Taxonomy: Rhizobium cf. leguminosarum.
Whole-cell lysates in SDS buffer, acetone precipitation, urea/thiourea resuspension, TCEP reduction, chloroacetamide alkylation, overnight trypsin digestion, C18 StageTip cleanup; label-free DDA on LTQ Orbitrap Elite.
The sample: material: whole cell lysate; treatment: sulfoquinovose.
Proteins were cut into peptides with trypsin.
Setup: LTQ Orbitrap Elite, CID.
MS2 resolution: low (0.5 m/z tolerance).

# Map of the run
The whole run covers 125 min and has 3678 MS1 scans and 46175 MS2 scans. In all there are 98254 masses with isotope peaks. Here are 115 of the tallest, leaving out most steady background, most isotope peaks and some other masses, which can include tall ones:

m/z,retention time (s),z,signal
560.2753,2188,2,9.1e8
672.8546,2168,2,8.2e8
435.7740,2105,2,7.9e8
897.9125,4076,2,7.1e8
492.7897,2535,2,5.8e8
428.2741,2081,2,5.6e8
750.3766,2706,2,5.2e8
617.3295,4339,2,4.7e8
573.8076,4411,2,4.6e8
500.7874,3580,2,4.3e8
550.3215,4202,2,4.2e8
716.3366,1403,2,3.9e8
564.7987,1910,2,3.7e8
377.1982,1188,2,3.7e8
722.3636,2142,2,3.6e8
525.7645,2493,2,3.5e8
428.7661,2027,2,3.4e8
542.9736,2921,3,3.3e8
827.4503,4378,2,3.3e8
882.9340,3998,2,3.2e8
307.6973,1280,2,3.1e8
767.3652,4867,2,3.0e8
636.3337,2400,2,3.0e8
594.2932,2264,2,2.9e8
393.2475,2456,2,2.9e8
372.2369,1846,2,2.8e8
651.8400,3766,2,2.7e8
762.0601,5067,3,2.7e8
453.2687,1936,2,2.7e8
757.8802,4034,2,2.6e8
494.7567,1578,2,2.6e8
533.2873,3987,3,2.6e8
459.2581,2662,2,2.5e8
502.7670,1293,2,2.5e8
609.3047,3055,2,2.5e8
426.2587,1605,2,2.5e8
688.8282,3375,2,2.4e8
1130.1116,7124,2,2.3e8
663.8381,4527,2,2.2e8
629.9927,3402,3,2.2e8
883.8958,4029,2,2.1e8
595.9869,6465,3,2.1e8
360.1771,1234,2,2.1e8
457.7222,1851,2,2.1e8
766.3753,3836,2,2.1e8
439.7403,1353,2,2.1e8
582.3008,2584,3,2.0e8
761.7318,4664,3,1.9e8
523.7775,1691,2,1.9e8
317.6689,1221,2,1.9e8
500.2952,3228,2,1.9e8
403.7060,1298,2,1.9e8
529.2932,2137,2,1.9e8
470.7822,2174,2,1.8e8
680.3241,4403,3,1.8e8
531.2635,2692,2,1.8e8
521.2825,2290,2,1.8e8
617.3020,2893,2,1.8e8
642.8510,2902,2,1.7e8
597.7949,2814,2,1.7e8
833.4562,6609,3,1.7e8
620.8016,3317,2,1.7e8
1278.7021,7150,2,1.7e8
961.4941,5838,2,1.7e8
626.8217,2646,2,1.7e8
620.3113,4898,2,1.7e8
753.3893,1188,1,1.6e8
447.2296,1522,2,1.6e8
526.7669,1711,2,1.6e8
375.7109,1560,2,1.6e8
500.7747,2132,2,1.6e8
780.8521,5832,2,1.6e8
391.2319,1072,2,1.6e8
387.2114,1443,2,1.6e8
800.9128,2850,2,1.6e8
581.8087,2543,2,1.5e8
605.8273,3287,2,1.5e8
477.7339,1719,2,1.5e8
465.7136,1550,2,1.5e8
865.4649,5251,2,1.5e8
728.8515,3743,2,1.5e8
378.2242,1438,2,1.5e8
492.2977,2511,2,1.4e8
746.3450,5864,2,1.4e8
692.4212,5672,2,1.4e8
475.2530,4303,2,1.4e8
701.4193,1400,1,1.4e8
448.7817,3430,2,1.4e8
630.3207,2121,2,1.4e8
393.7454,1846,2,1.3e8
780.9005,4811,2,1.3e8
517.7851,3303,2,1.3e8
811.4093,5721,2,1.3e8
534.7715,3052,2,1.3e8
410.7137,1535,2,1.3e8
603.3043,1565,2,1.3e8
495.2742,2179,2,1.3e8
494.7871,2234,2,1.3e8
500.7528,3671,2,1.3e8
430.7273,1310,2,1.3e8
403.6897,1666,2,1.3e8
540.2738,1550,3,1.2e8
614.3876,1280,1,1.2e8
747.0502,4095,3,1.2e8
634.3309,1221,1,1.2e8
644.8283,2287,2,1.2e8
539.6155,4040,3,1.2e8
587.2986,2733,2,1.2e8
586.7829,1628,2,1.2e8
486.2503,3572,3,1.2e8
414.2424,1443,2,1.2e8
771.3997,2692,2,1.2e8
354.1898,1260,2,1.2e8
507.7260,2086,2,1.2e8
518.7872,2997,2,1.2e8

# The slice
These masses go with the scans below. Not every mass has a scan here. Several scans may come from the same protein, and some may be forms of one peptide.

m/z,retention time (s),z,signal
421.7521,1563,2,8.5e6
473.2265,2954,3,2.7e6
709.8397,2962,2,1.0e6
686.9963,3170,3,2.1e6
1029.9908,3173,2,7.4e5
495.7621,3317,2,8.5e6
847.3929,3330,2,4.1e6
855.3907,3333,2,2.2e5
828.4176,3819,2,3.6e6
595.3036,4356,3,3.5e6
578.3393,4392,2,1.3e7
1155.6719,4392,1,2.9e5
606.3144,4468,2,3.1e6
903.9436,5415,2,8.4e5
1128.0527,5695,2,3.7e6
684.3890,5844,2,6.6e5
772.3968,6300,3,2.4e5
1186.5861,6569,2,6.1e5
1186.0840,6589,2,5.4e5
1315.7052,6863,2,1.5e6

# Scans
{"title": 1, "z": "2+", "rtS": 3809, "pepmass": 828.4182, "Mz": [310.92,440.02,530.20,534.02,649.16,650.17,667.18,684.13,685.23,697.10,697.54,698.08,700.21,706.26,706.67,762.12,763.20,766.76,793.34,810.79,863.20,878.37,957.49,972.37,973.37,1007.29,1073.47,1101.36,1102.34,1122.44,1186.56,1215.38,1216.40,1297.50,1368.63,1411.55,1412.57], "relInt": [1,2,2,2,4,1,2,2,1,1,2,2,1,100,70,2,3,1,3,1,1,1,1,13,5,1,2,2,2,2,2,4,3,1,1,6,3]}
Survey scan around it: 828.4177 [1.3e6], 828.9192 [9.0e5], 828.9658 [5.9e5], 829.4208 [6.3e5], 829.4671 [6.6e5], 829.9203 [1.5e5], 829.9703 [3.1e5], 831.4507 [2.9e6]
Matches:
#1 MIPVNEPLLN(deam)GNESK	98%
Fragment ions: y5 (534.02); y6 (649.16); y7 (762.12); y9 (972.37); y10 (1101.36); y11 (1215.38); y13 (1411.55); y13++ (706.26); b6 (684.13); b10 (1122.44); b6-NH3 (667.18); b7-H2O (763.20); y6 M+1 (650.17); y9 M+1 (973.37); y10 M+1 (1102.34); y11 M+1 (1216.40); y13 M+1 (1412.57)

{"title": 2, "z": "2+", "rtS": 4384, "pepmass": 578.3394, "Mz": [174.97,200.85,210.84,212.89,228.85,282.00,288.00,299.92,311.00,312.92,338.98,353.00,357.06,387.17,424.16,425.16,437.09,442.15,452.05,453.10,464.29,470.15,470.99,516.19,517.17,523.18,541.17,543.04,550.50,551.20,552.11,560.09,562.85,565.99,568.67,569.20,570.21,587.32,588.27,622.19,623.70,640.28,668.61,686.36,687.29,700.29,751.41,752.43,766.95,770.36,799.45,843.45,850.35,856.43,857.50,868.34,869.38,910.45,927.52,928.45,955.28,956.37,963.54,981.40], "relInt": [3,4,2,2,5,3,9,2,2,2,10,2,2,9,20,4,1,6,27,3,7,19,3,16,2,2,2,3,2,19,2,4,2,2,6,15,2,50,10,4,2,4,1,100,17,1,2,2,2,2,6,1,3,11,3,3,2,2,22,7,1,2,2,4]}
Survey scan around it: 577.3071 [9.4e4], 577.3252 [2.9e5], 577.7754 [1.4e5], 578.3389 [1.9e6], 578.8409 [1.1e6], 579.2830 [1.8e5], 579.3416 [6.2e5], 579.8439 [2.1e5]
Matches:
#1 EVAGIVAEVIR	99%
Fragment ions: y1 (174.97); y2 (288.00); y3 (387.17); y4 (516.19); y5 (587.32); y6 (686.36); y7 (799.45); y8 (856.43); y9 (927.52); y9++ (464.29); b5 (470.15); b7 (640.28); b9 (868.34); b10 (981.40); y9-NH3 (910.45); b3-H2O (282.00); b4-H2O (338.98); b5-H2O (452.05); b6-H2O (551.20); b7-H2O (622.19); b9-H2O (850.35); b10-H2O (963.54); a5 (442.15); b5-H2O M+1 (453.10); b5 M+1 (470.99); y4 M+1 (517.17); b6-H2O M+1 (552.11); y5 M+1 (588.27); y6 M+1 (687.29); y8 M+1 (857.50); b9 M+1 (869.38); y9 M+1 (928.45)

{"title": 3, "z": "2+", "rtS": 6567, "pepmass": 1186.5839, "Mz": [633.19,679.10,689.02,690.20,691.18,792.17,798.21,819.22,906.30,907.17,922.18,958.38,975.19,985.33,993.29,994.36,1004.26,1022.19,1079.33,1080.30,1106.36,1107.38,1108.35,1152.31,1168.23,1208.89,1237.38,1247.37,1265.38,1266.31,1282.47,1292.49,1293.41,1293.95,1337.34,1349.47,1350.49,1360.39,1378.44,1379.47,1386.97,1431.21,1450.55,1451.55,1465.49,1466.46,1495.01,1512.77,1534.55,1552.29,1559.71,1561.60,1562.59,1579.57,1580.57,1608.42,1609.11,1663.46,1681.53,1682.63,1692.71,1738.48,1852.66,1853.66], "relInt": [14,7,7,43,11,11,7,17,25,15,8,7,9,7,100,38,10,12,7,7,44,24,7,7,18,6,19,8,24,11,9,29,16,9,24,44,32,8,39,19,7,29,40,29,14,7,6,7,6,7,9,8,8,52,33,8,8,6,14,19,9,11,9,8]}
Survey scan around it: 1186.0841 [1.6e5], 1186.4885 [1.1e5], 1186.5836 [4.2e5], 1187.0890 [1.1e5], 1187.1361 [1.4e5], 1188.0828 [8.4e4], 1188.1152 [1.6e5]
Matches:
#1 YLLEC(cam)IETGWISSEGPFITR via the M+1 peak	99%
Fragment ions: y5 (633.19); y6 (690.20); y7 (819.22); y8 (906.30); y9 (993.29); y10 (1106.36); y11 (1292.49); y12 (1349.47); y13 (1450.55); y14 (1579.57); y15 (1692.71); y16 (1852.66); b5 (679.10); b6 (792.17); b8 (1022.19); b9 (1079.33); b10 (1265.38); b11 (1378.44); b12 (1465.49); b14 (1681.53); b15 (1738.48); y14-H2O (1561.60); b8-H2O (1004.26); b10-H2O (1247.37); b11-H2O (1360.39); b13-H2O (1534.55); b14-H2O (1663.46); a10 (1237.38); y6 M+1 (691.18); y8 M+1 (907.17); y9 M+1 (994.36); y10 M+1 (1107.38); b10 M+1 (1266.31); y11 M+1 (1293.41); y12 M+1 (1350.49); b11 M+1 (1379.47); y13 M+1 (1451.55); b12 M+1 (1466.46); y14 M+1 (1580.57); y16 M+1 (1853.66)

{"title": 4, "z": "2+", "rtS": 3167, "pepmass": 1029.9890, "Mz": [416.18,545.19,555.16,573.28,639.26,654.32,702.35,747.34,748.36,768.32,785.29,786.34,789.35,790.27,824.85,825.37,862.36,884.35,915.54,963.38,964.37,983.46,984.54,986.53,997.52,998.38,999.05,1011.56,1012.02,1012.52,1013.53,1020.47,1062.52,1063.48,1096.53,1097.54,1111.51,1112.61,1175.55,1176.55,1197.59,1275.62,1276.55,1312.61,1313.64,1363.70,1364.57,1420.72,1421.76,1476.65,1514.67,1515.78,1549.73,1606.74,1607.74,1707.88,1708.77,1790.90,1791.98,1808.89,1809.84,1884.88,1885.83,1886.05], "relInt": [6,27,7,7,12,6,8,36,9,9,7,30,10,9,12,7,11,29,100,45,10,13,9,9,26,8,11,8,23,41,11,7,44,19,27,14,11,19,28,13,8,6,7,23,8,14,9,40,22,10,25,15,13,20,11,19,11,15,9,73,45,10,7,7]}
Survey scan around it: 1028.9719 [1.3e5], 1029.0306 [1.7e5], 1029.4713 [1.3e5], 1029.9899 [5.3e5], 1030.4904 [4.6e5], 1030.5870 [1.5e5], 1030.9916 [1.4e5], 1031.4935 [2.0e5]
Matches:
#1 HITTGEGGMIVTDSDALADR	99%
Fragment ions: y5 (545.19); y7 (747.34); y8 (862.36); y9 (963.38); y10 (1062.52); y11 (1175.55); y13 (1363.70); y14 (1420.72); y15 (1549.73); y16 (1606.74); y17 (1707.88); y18 (1808.89); b6 (639.26); b9 (884.35); b10 (997.52); b11 (1096.53); b12 (1197.59); b13 (1312.61); b15 (1514.67); b19 (1884.88); y18-H2O (1790.90); y7 M+1 (748.36); y9 M+1 (964.37); b10 M+1 (998.38); y10 M+1 (1063.48); b11 M+1 (1097.54); y11 M+1 (1176.55); b13 M+1 (1313.64); y13 M+1 (1364.57); y14 M+1 (1421.76); b15 M+1 (1515.78); y16 M+1 (1607.74); y17 M+1 (1708.77); y18-H2O M+1 (1791.98); y18 M+1 (1809.84); b19 M+1 (1885.83)

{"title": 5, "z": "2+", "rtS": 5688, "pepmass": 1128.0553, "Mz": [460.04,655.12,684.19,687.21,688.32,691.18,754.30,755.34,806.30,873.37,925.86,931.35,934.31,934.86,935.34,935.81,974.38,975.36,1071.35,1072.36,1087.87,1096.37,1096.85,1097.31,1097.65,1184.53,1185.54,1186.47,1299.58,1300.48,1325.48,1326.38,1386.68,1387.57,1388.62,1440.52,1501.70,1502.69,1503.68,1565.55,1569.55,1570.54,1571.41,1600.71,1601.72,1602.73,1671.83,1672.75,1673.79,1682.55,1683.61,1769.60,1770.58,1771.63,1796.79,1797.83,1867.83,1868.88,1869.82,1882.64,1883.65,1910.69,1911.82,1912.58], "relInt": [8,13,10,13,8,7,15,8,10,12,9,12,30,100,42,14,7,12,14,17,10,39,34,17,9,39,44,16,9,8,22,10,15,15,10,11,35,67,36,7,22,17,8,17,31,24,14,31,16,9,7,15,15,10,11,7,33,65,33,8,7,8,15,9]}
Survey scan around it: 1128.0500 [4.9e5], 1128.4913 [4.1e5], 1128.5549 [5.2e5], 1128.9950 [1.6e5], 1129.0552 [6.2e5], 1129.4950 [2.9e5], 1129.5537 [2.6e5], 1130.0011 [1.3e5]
Matches:
#1 AGC(cam)VPVAVDSDPLTWNIDPTK	99%
Fragment ions: y4 (460.04); y6 (687.21); y7 (873.37); y8 (974.38); y10 (1184.53); y11 (1299.58); y12 (1386.68); y13 (1501.70); y14 (1600.71); y15 (1671.83); y17 (1867.83); y17++ (934.86); b7 (655.12); b8 (754.30); b11 (1071.35); b16 (1682.55); b18 (1910.69); y6 M+1 (688.32); b8 M+1 (755.34); y11 M+1 (1300.48); y12 M+1 (1387.57); b16 M+1 (1683.61)

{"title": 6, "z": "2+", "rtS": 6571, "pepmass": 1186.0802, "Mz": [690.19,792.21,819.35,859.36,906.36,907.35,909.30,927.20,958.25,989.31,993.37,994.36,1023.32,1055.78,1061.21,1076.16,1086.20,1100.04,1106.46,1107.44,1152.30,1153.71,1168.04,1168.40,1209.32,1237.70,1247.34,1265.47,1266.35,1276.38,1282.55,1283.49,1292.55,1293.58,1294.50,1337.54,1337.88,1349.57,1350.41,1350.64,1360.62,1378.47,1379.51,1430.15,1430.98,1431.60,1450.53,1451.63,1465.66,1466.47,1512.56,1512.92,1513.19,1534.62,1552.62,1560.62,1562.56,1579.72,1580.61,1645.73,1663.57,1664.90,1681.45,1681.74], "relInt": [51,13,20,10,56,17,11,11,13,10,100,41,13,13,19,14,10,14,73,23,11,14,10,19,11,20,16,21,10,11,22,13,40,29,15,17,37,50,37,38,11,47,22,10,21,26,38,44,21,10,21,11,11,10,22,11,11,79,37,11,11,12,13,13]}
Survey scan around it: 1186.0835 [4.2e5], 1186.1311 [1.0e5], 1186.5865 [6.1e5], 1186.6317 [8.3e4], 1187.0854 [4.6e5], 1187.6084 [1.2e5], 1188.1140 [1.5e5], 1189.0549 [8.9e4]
Matches:
#1 YLLEC(cam)IETGWISSEGPFITR	99%
Fragment ions: y6 (690.19); y7 (819.35); y8 (906.36); y9 (993.37); y10 (1106.46); y11 (1292.55); y12 (1349.57); y13 (1450.53); y14 (1579.72); b6 (792.21); b10 (1265.47); b11 (1378.47); b12 (1465.66); b13 (1552.62); b14 (1681.74); b11-H2O (1360.62); b13-H2O (1534.62); b14-H2O (1663.57); y8 M+1 (907.35); y9 M+1 (994.36); y10 M+1 (1107.44); b10 M+1 (1266.35); y11 M+1 (1293.58); y12 M+1 (1350.41); b11 M+1 (1379.51); b12 M+1 (1466.47); y14 M+1 (1580.61)

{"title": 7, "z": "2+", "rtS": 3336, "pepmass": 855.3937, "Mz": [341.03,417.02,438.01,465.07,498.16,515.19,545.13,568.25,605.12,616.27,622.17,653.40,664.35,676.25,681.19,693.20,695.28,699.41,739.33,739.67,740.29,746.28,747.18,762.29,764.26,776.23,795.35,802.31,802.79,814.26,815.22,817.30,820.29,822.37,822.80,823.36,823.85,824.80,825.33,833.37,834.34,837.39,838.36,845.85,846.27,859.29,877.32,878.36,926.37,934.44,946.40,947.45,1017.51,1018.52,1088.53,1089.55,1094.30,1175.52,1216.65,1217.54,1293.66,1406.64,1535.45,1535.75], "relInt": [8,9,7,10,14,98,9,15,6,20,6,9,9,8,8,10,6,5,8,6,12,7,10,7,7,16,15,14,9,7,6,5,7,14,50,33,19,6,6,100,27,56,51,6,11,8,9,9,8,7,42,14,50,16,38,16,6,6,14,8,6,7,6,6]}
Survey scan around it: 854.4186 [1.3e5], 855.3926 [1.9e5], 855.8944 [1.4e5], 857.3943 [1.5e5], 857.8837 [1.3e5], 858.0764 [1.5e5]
Matches:
#1 MTNM(ox)QAALGC(cam)AQLER	85%
#2 M(ox)TNMQAALGC(cam)AQLER	15%
The fragments leave the site open.
Fragment ions (top candidate): y5 (616.27); y6 (776.23); y7 (833.37); y8 (946.40); y9 (1017.51); y10 (1088.53); y11 (1216.65); y13++ (739.33); b5 (622.17); b6 (693.20); b7 (764.26); b8 (877.32); b9 (934.44); b10 (1094.30); b12 (1293.66); b13 (1406.64); b14 (1535.75); b5-NH3 (605.12); b6-NH3 (676.25); b7-H2O (746.28); b7-NH3 (747.18); b8-H2O (859.29); y7++ or y3 (417.02); y4 or y10++ (545.13); p-H2O++ (846.27); y7 M+1 (834.34); y8 M+1 (947.45); y9 M+1 (1018.52); y10 M+1 (1089.55); y11 M+1 (1217.54)

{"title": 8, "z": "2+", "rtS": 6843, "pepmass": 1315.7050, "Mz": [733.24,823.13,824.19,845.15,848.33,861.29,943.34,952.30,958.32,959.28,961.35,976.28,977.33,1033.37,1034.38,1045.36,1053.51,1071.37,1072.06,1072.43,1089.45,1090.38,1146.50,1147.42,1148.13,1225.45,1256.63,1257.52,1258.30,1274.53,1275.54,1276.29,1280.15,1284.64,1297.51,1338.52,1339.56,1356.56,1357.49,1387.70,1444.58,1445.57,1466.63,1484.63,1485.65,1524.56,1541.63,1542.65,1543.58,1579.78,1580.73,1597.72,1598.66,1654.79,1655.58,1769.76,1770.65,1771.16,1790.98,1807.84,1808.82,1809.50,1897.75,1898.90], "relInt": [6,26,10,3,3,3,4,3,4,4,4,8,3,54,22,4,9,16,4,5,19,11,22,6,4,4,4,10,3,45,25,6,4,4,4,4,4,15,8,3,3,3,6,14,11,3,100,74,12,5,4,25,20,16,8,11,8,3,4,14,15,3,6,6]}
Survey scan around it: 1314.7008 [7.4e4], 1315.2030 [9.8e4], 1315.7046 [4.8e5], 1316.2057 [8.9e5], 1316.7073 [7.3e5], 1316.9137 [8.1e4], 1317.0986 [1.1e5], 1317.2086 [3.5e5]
Matches:
#1 LYTELLQDLPGIQLPLPETSYAR	90%
Fragment ions: y7 (823.13); y9 (1033.37); y10 (1146.50); y11 (1274.53); y12 (1387.70); y13 (1444.58); y14 (1541.63); y15 (1654.79); y16 (1769.76); y17 (1897.75); b6 (733.24); b7 (861.29); b8 (976.28); b9 (1089.45); b12 (1356.56); b13 (1484.63); b14 (1597.72); b16 (1807.84); y11-H2O (1256.63); y11-NH3 (1257.52); y14-NH3 (1524.56); y19-H2O++ (1053.51); b8-H2O (958.32); b9-H2O (1071.37); b11-H2O (1225.45); b12-H2O (1338.52); b12-NH3 (1339.56); b13-H2O (1466.63); b14-H2O (1579.78); b16-NH3 (1790.98); y7 M+1 (824.19); b8 M+1 (977.33); y9 M+1 (1034.38); b9 M+1 (1090.38); y10 M+1 (1147.42); y11 M+1 (1275.54); b12 M+1 (1357.49); y13 M+1 (1445.57); b13 M+1 (1485.65); y14 M+1 (1542.65); b14 M+1 (1598.66); y16 M+1 (1770.65); b16 M+1 (1808.82); y17 M+1 (1898.90)

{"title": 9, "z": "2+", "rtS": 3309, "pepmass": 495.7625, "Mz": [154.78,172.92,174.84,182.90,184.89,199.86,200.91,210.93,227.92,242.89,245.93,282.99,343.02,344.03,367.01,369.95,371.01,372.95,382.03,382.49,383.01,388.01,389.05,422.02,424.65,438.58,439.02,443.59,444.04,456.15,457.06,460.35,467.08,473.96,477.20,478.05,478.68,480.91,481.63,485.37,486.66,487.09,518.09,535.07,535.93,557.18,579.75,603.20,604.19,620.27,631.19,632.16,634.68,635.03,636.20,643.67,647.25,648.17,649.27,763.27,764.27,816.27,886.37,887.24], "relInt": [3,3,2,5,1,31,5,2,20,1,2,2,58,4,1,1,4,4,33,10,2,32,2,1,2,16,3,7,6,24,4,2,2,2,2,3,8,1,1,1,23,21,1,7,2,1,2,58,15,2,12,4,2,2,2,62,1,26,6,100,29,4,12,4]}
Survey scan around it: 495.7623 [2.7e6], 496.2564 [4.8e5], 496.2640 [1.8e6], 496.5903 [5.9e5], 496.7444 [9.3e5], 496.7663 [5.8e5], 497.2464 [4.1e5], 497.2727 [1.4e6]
Matches:
#1 NLC(cam)FLPAR	99%
Fragment ions: y1 (174.84); y3 (343.02); y4 (456.15); y5 (603.20); y6 (763.27); y6++ (382.03); y7++ (438.58); b2 (227.92); b3 (388.01); b4 (535.07); b5 (648.17); b7 (816.27); b3-NH3 (371.01); b5-NH3 (631.19); a2 (199.86); a5 (620.27); p-H2O++ (486.66); b3 M+1 (389.05); y4 M+1 (457.06); b4 M+1 (535.93); y5 M+1 (604.19); b5-NH3 M+1 (632.16); b5 M+1 (649.27); y6 M+1 (764.27)

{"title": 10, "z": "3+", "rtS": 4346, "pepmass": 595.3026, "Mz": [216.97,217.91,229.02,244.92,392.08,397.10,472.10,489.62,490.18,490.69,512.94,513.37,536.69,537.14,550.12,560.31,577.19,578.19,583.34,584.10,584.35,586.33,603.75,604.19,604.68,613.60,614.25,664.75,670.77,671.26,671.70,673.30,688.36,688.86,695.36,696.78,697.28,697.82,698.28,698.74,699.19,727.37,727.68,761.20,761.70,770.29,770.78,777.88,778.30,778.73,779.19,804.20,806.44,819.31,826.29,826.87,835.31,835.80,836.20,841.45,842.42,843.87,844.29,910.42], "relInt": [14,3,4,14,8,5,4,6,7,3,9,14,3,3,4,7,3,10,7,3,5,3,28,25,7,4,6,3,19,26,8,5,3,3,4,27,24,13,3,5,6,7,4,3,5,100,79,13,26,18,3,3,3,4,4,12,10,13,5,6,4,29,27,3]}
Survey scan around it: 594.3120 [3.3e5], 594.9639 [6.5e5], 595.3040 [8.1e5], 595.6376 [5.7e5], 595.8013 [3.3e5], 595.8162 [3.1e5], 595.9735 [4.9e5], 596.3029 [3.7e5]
Matches:
#1 PFFWPMHEQPVLQK	99%
Fragment ions: y7 (841.45); y10++ (603.75); y11++ (696.78); y12++ (770.29); y13++ (843.87); b2 (244.92); b3 (392.08); b4 (578.19); b7++ (472.10); b8++ (536.69); b13++ (819.31); y6-NH3 (695.36); a2 (216.97); a6 (778.30); y7 M+1 (842.42)

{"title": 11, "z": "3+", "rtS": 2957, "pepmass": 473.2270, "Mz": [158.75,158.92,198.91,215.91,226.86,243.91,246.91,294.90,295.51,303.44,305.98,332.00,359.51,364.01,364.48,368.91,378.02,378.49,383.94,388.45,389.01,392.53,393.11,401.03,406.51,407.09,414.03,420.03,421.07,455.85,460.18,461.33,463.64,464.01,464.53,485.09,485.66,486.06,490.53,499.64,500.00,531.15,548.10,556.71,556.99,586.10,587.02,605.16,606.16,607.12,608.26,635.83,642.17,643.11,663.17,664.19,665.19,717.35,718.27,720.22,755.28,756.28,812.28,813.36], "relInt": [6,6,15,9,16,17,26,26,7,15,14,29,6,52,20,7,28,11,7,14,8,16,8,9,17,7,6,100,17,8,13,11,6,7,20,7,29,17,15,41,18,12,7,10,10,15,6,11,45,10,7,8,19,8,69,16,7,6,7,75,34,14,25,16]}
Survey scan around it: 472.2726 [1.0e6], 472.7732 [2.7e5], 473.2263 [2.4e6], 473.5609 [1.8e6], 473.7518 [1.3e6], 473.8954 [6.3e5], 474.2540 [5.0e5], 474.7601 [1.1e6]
Matches:
#1 FVHEELGWNMR	99%
Fragment ions: y2 (305.98); y3 (420.03); y4 (606.16); y5 (663.17); y5++ (332.00); y9++ (586.10); y10++ (635.83); b5 (642.17); b6 (755.28); b6++ (378.02); b7 (812.28); b7++ (406.51); b8++ (499.64); b9++ (556.71); imm. W (158.92); y3 M+1 (421.07); y4 M+1 (607.12); b5 M+1 (643.11); y5 M+1 (664.19); b6 M+1 (756.28); b7 M+1 (813.36)

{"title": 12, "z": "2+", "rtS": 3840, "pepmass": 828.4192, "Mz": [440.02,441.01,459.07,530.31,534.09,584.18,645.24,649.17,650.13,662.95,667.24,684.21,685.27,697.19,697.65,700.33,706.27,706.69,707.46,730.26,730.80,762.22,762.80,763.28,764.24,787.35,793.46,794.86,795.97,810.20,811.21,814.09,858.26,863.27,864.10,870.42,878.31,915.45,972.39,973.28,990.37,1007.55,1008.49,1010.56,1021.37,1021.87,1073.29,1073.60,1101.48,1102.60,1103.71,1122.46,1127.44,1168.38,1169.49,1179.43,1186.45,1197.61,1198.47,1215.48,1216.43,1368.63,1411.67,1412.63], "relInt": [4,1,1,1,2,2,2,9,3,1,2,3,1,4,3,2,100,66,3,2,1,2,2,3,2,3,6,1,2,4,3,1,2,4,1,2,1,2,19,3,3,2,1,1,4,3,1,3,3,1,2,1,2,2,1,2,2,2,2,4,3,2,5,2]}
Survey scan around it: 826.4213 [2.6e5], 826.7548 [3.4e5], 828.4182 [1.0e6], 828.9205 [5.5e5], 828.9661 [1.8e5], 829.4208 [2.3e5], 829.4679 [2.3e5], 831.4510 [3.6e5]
Same precursor as scan 1. Shared peaks include that scan's b10, y6, y7, y9, y10, y11, y13 and y13++.
Matches:
#1 MIPVNEPLLN(deam)GNESK	98%
Fragment ions: y6 (649.17); y7 (762.22); y9 (972.39); y10 (1101.48); y11 (1215.48); y13 (1411.67); y13++ (706.27); b6 (684.21); b9 (1007.55); b10 (1122.46); y11-NH3 (1198.47); b6-NH3 (667.24); b7-H2O (763.28); b9-NH3 (990.37); y6 M+1 (650.13); b6 M+1 (685.27); y9 M+1 (973.28); b9 M+1 (1008.49); y10 M+1 (1102.60); y11 M+1 (1216.43); y13 M+1 (1412.63)

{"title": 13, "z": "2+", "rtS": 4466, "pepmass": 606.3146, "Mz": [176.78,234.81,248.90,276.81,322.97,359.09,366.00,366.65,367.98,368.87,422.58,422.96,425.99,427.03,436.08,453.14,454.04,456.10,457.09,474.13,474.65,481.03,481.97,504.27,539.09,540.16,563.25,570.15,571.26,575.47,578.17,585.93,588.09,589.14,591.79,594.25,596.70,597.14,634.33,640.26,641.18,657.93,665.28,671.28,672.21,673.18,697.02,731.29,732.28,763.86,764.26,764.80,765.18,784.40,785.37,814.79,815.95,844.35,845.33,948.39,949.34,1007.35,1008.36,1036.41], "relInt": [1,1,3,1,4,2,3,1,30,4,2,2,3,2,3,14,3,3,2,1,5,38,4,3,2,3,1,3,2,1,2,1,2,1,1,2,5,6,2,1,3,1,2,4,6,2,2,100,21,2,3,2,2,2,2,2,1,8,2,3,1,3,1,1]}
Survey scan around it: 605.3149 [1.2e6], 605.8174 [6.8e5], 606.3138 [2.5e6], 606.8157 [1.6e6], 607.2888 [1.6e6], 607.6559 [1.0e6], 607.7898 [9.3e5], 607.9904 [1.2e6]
Matches:
#1 GFYIPSGMALR	99%
Fragment ions: y3 (359.09); y6 (634.33); y7 (731.29); y7++ (366.00); y8 (844.35); y8++ (422.58); y9 (1007.35); y9++ (504.27); b3 (367.98); b4 (481.03); b5 (578.17); a4 (453.14); p-H2O++ (597.14); b3 M+1 (368.87); b4 M+1 (481.97); y7 M+1 (732.28); y8 M+1 (845.33); y9 M+1 (1008.36)

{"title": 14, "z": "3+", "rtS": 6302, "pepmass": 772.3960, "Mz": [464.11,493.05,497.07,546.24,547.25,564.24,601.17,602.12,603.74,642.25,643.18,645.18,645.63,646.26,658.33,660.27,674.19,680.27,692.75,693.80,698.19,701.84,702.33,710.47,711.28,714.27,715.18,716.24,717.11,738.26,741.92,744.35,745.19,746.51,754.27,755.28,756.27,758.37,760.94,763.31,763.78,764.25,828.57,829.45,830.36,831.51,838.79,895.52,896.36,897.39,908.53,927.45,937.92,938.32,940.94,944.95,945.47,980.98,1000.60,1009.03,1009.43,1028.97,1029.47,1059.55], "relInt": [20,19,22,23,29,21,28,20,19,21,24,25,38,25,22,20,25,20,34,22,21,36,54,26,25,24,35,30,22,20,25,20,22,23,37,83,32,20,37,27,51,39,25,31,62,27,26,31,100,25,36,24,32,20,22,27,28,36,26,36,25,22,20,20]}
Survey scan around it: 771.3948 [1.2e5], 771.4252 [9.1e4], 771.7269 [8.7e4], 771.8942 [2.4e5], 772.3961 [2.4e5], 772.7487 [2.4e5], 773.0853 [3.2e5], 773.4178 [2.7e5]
Matches: not identified

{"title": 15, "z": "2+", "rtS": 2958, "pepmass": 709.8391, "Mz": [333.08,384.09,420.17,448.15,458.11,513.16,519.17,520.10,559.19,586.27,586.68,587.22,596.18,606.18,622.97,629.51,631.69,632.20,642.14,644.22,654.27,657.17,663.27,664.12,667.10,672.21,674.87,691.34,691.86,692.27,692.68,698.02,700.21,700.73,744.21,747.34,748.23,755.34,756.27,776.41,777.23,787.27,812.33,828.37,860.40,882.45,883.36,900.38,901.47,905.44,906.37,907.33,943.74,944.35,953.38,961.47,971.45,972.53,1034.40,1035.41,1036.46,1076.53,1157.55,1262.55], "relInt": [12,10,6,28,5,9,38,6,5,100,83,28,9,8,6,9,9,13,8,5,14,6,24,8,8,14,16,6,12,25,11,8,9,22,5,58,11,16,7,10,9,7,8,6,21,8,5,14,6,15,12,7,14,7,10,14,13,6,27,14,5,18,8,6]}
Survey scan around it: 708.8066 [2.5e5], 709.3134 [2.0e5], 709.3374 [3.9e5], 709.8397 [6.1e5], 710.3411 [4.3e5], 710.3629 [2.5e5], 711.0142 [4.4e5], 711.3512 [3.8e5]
Matches:
#1 FVHEELGWNMR via the M+1 peak	99%
Fragment ions: y3 (420.17); y4 (606.18); y5 (663.27); y6 (776.41); y7 (905.44); y8 (1034.40); y9++ (586.27); b3 (384.09); b4 (513.16); b5 (642.14); b6 (755.34); b7 (812.33); p-H2O++ (700.21); y5 M+1 (664.12); b6 M+1 (756.27); y8 M+1 (1035.41)

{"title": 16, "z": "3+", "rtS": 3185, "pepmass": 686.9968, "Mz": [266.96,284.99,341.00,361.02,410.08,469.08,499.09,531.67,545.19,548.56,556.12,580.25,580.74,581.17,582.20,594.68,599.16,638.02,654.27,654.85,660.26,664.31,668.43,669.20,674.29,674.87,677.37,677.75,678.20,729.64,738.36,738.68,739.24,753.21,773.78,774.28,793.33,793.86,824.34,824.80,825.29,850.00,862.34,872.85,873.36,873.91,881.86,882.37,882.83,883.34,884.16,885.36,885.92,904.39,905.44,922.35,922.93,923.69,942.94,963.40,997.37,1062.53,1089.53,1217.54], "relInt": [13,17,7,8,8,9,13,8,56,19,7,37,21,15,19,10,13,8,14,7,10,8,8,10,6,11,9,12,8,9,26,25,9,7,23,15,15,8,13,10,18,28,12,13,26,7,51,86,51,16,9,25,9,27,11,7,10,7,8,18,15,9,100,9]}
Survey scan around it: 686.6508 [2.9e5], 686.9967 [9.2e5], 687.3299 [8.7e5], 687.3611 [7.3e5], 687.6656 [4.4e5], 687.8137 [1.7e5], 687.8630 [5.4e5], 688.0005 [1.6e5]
Same neutral mass as scan 4, at another charge and at about the same time. Recurring here: scan 4's b10, y5, y8, y9 and y10.
Matches:
#1 HITTGEGGMIVTDSDALADR	99%
Fragment ions: y3 (361.02); y5 (545.19); y6 (660.26); y8 (862.34); y9 (963.40); y10 (1062.53); y10++ (531.67); y12++ (654.27); b8 (753.21); b10 (997.37); b10++ (499.09); b11++ (548.56); b12++ (599.16); b16++ (793.33); b17++ (850.00); b18++ (885.36); b19++ (942.94)

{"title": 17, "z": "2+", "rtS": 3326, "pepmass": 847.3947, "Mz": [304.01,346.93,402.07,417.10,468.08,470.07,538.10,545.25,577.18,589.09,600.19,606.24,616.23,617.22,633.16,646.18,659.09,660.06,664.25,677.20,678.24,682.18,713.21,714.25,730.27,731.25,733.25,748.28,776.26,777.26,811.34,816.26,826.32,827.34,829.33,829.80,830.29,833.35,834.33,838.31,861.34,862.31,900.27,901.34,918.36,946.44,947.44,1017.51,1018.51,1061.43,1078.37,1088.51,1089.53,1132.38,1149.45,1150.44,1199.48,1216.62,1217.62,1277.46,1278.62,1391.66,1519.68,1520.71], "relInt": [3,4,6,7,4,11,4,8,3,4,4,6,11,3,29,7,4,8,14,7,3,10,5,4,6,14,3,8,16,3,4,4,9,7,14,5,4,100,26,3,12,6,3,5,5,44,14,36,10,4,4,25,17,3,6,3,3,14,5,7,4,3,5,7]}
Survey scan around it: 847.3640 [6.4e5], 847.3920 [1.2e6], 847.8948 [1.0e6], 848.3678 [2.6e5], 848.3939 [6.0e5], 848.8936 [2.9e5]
Relative to scan 7, this peptide measures about 16.00 Da lighter. The peaks in common include that scan's y5, y6, y7, y8, y9, y10 and y11. Moved by the same mass: that scan's b5 to 606.24, b6 to 677.20, b7 to 748.28, b8 to 861.34, b9 to 918.36.
Matches:
#1 MTNMQAALGC(cam)AQLER	99%
Fragment ions: y2 (304.01); y4 (545.25); y5 (616.23); y6 (776.26); y7 (833.35); y8 (946.44); y9 (1017.51); y10 (1088.51); y11 (1216.62); b5 (606.24); b6 (677.20); b7 (748.28); b8 (861.34); b9 (918.36); b10 (1078.37); b11 (1149.45); b12 (1277.46); b14 (1519.68); y7-NH3 (816.26); y11-NH3 (1199.48); b5-NH3 (589.09); b6-NH3 (660.06); b7-H2O (730.27); b7-NH3 (731.25); b9-H2O (900.27); b9-NH3 (901.34); b10-NH3 (1061.43); b11-NH3 (1132.38); p-H2O++ (838.31); y5 M+1 (617.22); b6 M+1 (678.24); y6 M+1 (777.26); y7 M+1 (834.33); b8 M+1 (862.31); y8 M+1 (947.44); y9 M+1 (1018.51); y10 M+1 (1089.53); b11 M+1 (1150.44); y11 M+1 (1217.62); b12 M+1 (1278.62)

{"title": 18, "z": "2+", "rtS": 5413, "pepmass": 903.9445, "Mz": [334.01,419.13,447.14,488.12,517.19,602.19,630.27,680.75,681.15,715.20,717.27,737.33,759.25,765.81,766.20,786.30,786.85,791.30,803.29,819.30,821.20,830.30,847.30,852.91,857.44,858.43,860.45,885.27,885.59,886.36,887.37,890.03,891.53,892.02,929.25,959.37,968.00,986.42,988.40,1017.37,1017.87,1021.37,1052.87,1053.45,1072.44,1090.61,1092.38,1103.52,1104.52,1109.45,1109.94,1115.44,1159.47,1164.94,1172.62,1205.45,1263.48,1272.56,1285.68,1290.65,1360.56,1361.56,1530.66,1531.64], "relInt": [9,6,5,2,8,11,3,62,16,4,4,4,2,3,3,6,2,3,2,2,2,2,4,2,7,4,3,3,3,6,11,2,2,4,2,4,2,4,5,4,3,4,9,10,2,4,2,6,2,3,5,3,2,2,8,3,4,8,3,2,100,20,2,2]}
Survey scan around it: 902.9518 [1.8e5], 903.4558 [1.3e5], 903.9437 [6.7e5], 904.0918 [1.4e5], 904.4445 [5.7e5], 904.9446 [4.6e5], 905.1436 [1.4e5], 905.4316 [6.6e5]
Matches:
#1 IYGLPC(cam)DMAAINEIAR	99%
Fragment ions: y4 (488.12); y5 (602.19); y6 (715.20); y7 (786.30); y8 (857.44); y9 (988.40); y10 (1103.52); y11 (1263.48); y12 (1360.56); y12++ (680.75); y13++ (737.33); y14 (1530.66); y14++ (765.81); y15++ (847.30); b3 (334.01); b4 (447.14); b7 (819.30); b9 (1021.37); b10 (1092.38); b11 (1205.45); a4 (419.13); a7 (791.30); y8 M+1 (858.43); y10 M+1 (1104.52); y12 M+1 (1361.56); y14 M+1 (1531.64)

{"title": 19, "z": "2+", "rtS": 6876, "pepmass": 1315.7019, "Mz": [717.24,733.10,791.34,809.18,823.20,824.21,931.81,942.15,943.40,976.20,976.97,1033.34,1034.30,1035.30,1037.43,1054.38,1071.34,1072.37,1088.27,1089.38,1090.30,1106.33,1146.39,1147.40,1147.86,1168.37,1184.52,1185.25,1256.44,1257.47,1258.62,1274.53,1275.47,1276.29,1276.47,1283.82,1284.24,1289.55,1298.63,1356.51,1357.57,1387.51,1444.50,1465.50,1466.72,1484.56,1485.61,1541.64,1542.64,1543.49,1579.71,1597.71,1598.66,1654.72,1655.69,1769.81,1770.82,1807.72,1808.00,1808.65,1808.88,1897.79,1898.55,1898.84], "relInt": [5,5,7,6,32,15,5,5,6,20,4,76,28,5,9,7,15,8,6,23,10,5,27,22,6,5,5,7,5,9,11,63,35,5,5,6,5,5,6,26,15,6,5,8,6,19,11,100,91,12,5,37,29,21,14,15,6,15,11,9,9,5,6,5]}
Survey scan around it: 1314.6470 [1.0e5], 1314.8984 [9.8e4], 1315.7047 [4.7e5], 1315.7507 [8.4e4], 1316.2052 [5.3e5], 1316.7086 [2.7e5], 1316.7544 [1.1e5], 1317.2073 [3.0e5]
Same precursor as scan 8. Shared peaks include scan 8's y10, y11, y12, y13, y14, y15, y16 and y17.
Matches:
#1 LYTELLQDLPGIQLPLPETSYAR	90%
Fragment ions: y7 (823.20); y9 (1033.34); y10 (1146.39); y11 (1274.53); y12 (1387.51); y13 (1444.50); y14 (1541.64); y15 (1654.72); y16 (1769.81); y17 (1897.79); b6 (733.10); b8 (976.20); b9 (1089.38); b12 (1356.51); b13 (1484.56); b14 (1597.71); b16 (1807.72); y11-H2O (1256.44); y11-NH3 (1257.47); b9-H2O (1071.34); b10-H2O (1168.37); b14-H2O (1579.71); y7 M+1 (824.21); y9 M+1 (1034.30); b9 M+1 (1090.30); y10 M+1 (1147.40); y11 M+1 (1275.47); b12 M+1 (1357.57); b13 M+1 (1485.61); y14 M+1 (1542.64); b14 M+1 (1598.66); y15 M+1 (1655.69); y16 M+1 (1770.82)

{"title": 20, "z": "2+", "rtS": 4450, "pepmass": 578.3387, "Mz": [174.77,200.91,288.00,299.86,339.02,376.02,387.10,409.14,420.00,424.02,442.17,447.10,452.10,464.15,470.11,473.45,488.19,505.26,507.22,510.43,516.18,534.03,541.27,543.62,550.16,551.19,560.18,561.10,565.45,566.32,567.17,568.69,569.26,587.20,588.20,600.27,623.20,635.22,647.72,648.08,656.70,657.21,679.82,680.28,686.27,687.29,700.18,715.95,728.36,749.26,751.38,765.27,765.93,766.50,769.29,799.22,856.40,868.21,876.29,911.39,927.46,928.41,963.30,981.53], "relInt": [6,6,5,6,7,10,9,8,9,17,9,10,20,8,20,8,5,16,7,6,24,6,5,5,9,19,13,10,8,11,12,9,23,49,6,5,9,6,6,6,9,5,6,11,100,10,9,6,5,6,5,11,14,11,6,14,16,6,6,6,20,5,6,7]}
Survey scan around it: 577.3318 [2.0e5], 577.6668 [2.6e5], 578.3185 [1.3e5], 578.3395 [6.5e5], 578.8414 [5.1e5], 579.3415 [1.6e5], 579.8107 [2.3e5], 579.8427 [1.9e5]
The same precursor as scan 2. Recurring here: that scan's y2, y3, y4, y5, y6, y8, y9 and y9++.
Matches:
#1 EVAGIVAEVIR	99%
Fragment ions: y2 (288.00); y3 (387.10); y4 (516.18); y5 (587.20); y6 (686.27); y8 (856.40); y9 (927.46); y9++ (464.15); b5 (470.11); b8 (769.29); b9 (868.21); b10 (981.53); b4-H2O (339.02); b5-H2O (452.10); b6-H2O (551.19); b8-H2O (751.38); a2 (200.91); a5 (442.17); a6 (541.27); y5 M+1 (588.20); y6 M+1 (687.29); y9 M+1 (928.41)

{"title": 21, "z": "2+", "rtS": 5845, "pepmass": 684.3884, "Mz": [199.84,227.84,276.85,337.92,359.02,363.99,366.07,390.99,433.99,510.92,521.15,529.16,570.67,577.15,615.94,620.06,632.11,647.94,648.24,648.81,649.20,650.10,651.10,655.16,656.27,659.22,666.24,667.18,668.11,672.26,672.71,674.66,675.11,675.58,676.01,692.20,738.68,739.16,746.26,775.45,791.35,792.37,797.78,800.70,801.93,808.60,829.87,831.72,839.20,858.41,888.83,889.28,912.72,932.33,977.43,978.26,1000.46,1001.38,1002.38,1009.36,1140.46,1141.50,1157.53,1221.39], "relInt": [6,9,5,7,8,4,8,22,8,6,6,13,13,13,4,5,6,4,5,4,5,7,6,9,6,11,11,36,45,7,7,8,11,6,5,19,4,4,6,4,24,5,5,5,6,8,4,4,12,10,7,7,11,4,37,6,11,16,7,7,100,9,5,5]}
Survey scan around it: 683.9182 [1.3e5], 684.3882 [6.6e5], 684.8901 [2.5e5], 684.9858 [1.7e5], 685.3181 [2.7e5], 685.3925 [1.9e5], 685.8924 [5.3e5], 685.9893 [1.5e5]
Matches:
#1 NIYWVYGIVLK	99%
Fragment ions: y3 (359.02); y5 (529.16); y6 (692.20); y7 (791.35); y8 (977.43); y9 (1140.46); y9++ (570.67); b2 (227.84); b3 (390.99); b4 (577.15); b6 (839.20); b8 (1009.36); b10 (1221.39); b5-NH3 (659.22); a5 (648.24); p-H2O++ (675.11); y7 M+1 (792.37); y8 M+1 (978.26); y9 M+1 (1141.50)

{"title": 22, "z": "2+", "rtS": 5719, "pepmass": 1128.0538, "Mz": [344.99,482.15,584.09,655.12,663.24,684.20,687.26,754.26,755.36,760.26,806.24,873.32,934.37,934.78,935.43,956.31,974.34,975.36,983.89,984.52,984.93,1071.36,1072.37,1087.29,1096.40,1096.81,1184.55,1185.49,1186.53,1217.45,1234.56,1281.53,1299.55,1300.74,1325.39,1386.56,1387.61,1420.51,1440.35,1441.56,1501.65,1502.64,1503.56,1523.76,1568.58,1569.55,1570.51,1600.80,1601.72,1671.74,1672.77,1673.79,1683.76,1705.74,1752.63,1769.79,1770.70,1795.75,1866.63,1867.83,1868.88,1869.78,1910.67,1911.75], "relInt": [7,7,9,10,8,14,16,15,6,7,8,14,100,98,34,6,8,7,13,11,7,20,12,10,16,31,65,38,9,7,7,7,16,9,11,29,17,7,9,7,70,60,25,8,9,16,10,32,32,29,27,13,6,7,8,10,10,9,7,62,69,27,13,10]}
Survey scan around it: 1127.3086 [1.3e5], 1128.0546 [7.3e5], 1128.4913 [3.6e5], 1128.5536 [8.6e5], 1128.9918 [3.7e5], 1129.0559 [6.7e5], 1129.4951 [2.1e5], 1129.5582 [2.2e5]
The same precursor as scan 5. The peaks in common include that scan's y10, y11, y12, y13, y14, y15, y17 and y17++.
Matches:
#1 AGC(cam)VPVAVDSDPLTWNIDPTK	99%
Fragment ions: y3 (344.99); y6 (687.26); y7 (873.32); y8 (974.34); y10 (1184.55); y11 (1299.55); y12 (1386.56); y13 (1501.65); y14 (1600.80); y15 (1671.74); y17 (1867.83); y17++ (934.37); y18++ (983.89); b6 (584.09); b7 (655.12); b8 (754.26); b10 (956.31); b11 (1071.36); b15 (1568.58); b17 (1795.75); b18 (1910.67); b8 M+1 (755.36); b11 M+1 (1072.37); y10 M+1 (1185.49); y11 M+1 (1300.74); y12 M+1 (1387.61); y13 M+1 (1502.64); y14 M+1 (1601.72); y15 M+1 (1672.77); y17 M+1 (1868.88); b18 M+1 (1911.75)

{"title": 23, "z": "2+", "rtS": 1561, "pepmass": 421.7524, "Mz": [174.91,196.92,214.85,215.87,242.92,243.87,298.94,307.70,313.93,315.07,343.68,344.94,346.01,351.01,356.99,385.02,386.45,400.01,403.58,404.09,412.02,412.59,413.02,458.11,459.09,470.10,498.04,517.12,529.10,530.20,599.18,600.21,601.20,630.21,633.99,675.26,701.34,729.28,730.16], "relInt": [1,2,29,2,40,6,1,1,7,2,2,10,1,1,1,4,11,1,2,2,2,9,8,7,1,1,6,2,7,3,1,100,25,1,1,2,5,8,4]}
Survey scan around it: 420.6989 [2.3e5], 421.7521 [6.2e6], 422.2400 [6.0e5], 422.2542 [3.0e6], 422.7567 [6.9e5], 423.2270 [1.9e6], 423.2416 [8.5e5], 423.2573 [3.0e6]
Matches:
#1 IEAAITPK	90%
#2 LEAAITPK	10%
These differ only by I and L, which have the same mass.
Fragment ions (top candidate): y3 (344.94); y4 (458.11); y5 (529.10); y6 (600.21); y7 (729.28); b2 (242.92); b3 (313.93); b4 (385.02); b5 (498.04); b6 (599.18); a2 (214.85); p-H2O++ (412.59); y4 M+1 (459.09); y5 M+1 (530.20); y6 M+1 (601.20); y7 M+1 (730.16)

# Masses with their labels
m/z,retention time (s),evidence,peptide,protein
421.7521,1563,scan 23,IEAAITPK,Aminotransferase DegT (A0A1L3ZC41)
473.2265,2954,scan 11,FVHEELGWNMR,Aminotransferase DegT (A0A1L3ZC41)
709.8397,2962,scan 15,FVHEELGWNMR via the M+1 peak,Aminotransferase DegT (A0A1L3ZC41)
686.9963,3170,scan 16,HITTGEGGMIVTDSDALADR,Aminotransferase DegT (A0A1L3ZC41)
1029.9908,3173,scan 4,HITTGEGGMIVTDSDALADR,Aminotransferase DegT (A0A1L3ZC41)
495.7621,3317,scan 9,NLC(cam)FLPAR,Aminotransferase DegT (A0A1L3ZC41)
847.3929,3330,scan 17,MTNMQAALGC(cam)AQLER,Aminotransferase DegT (A0A1L3ZC41)
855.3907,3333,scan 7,MTNM(ox)QAALGC(cam)AQLER (site uncertain),Aminotransferase DegT (A0A1L3ZC41)
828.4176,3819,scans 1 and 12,MIPVNEPLLN(deam)GNESK,Aminotransferase DegT (A0A1L3ZC41)
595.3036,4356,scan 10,PFFWPMHEQPVLQK,Aminotransferase DegT (A0A1L3ZC41)
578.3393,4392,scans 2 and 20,EVAGIVAEVIR,Aminotransferase DegT (A0A1L3ZC41)
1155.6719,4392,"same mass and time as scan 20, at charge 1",EVAGIVAEVIR,Aminotransferase DegT (A0A1L3ZC41)
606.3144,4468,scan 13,GFYIPSGMALR,Aminotransferase DegT (A0A1L3ZC41)
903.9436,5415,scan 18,IYGLPC(cam)DMAAINEIAR,Aminotransferase DegT (A0A1L3ZC41)
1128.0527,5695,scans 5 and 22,AGC(cam)VPVAVDSDPLTWNIDPTK,Aminotransferase DegT (A0A1L3ZC41)
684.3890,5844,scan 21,NIYWVYGIVLK,Aminotransferase DegT (A0A1L3ZC41)
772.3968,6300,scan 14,unknown,-
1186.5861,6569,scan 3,YLLEC(cam)IETGWISSEGPFITR via the M+1 peak,Aminotransferase DegT (A0A1L3ZC41)
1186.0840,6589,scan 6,YLLEC(cam)IETGWISSEGPFITR,Aminotransferase DegT (A0A1L3ZC41)
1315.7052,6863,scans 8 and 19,LYTELLQDLPGIQLPLPETSYAR,Aminotransferase DegT (A0A1L3ZC41)

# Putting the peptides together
- Scans 1, 2, 3, 4, 5, 6, 7, 8, 9, 10, 11, 12, 13, 15, 16, 17, 18, 19, 20, 21, 22 and 23: 14 peptides of Aminotransferase DegT (BMW22_17565, A0A1L3ZC41, Rhizobium leguminosarum). These scans cover residues 1-35, 91-119, 128-143, 182-201, 207-214, 216-241, 255-288, 311-324, 343-353 and 359-369 of its 369 residues.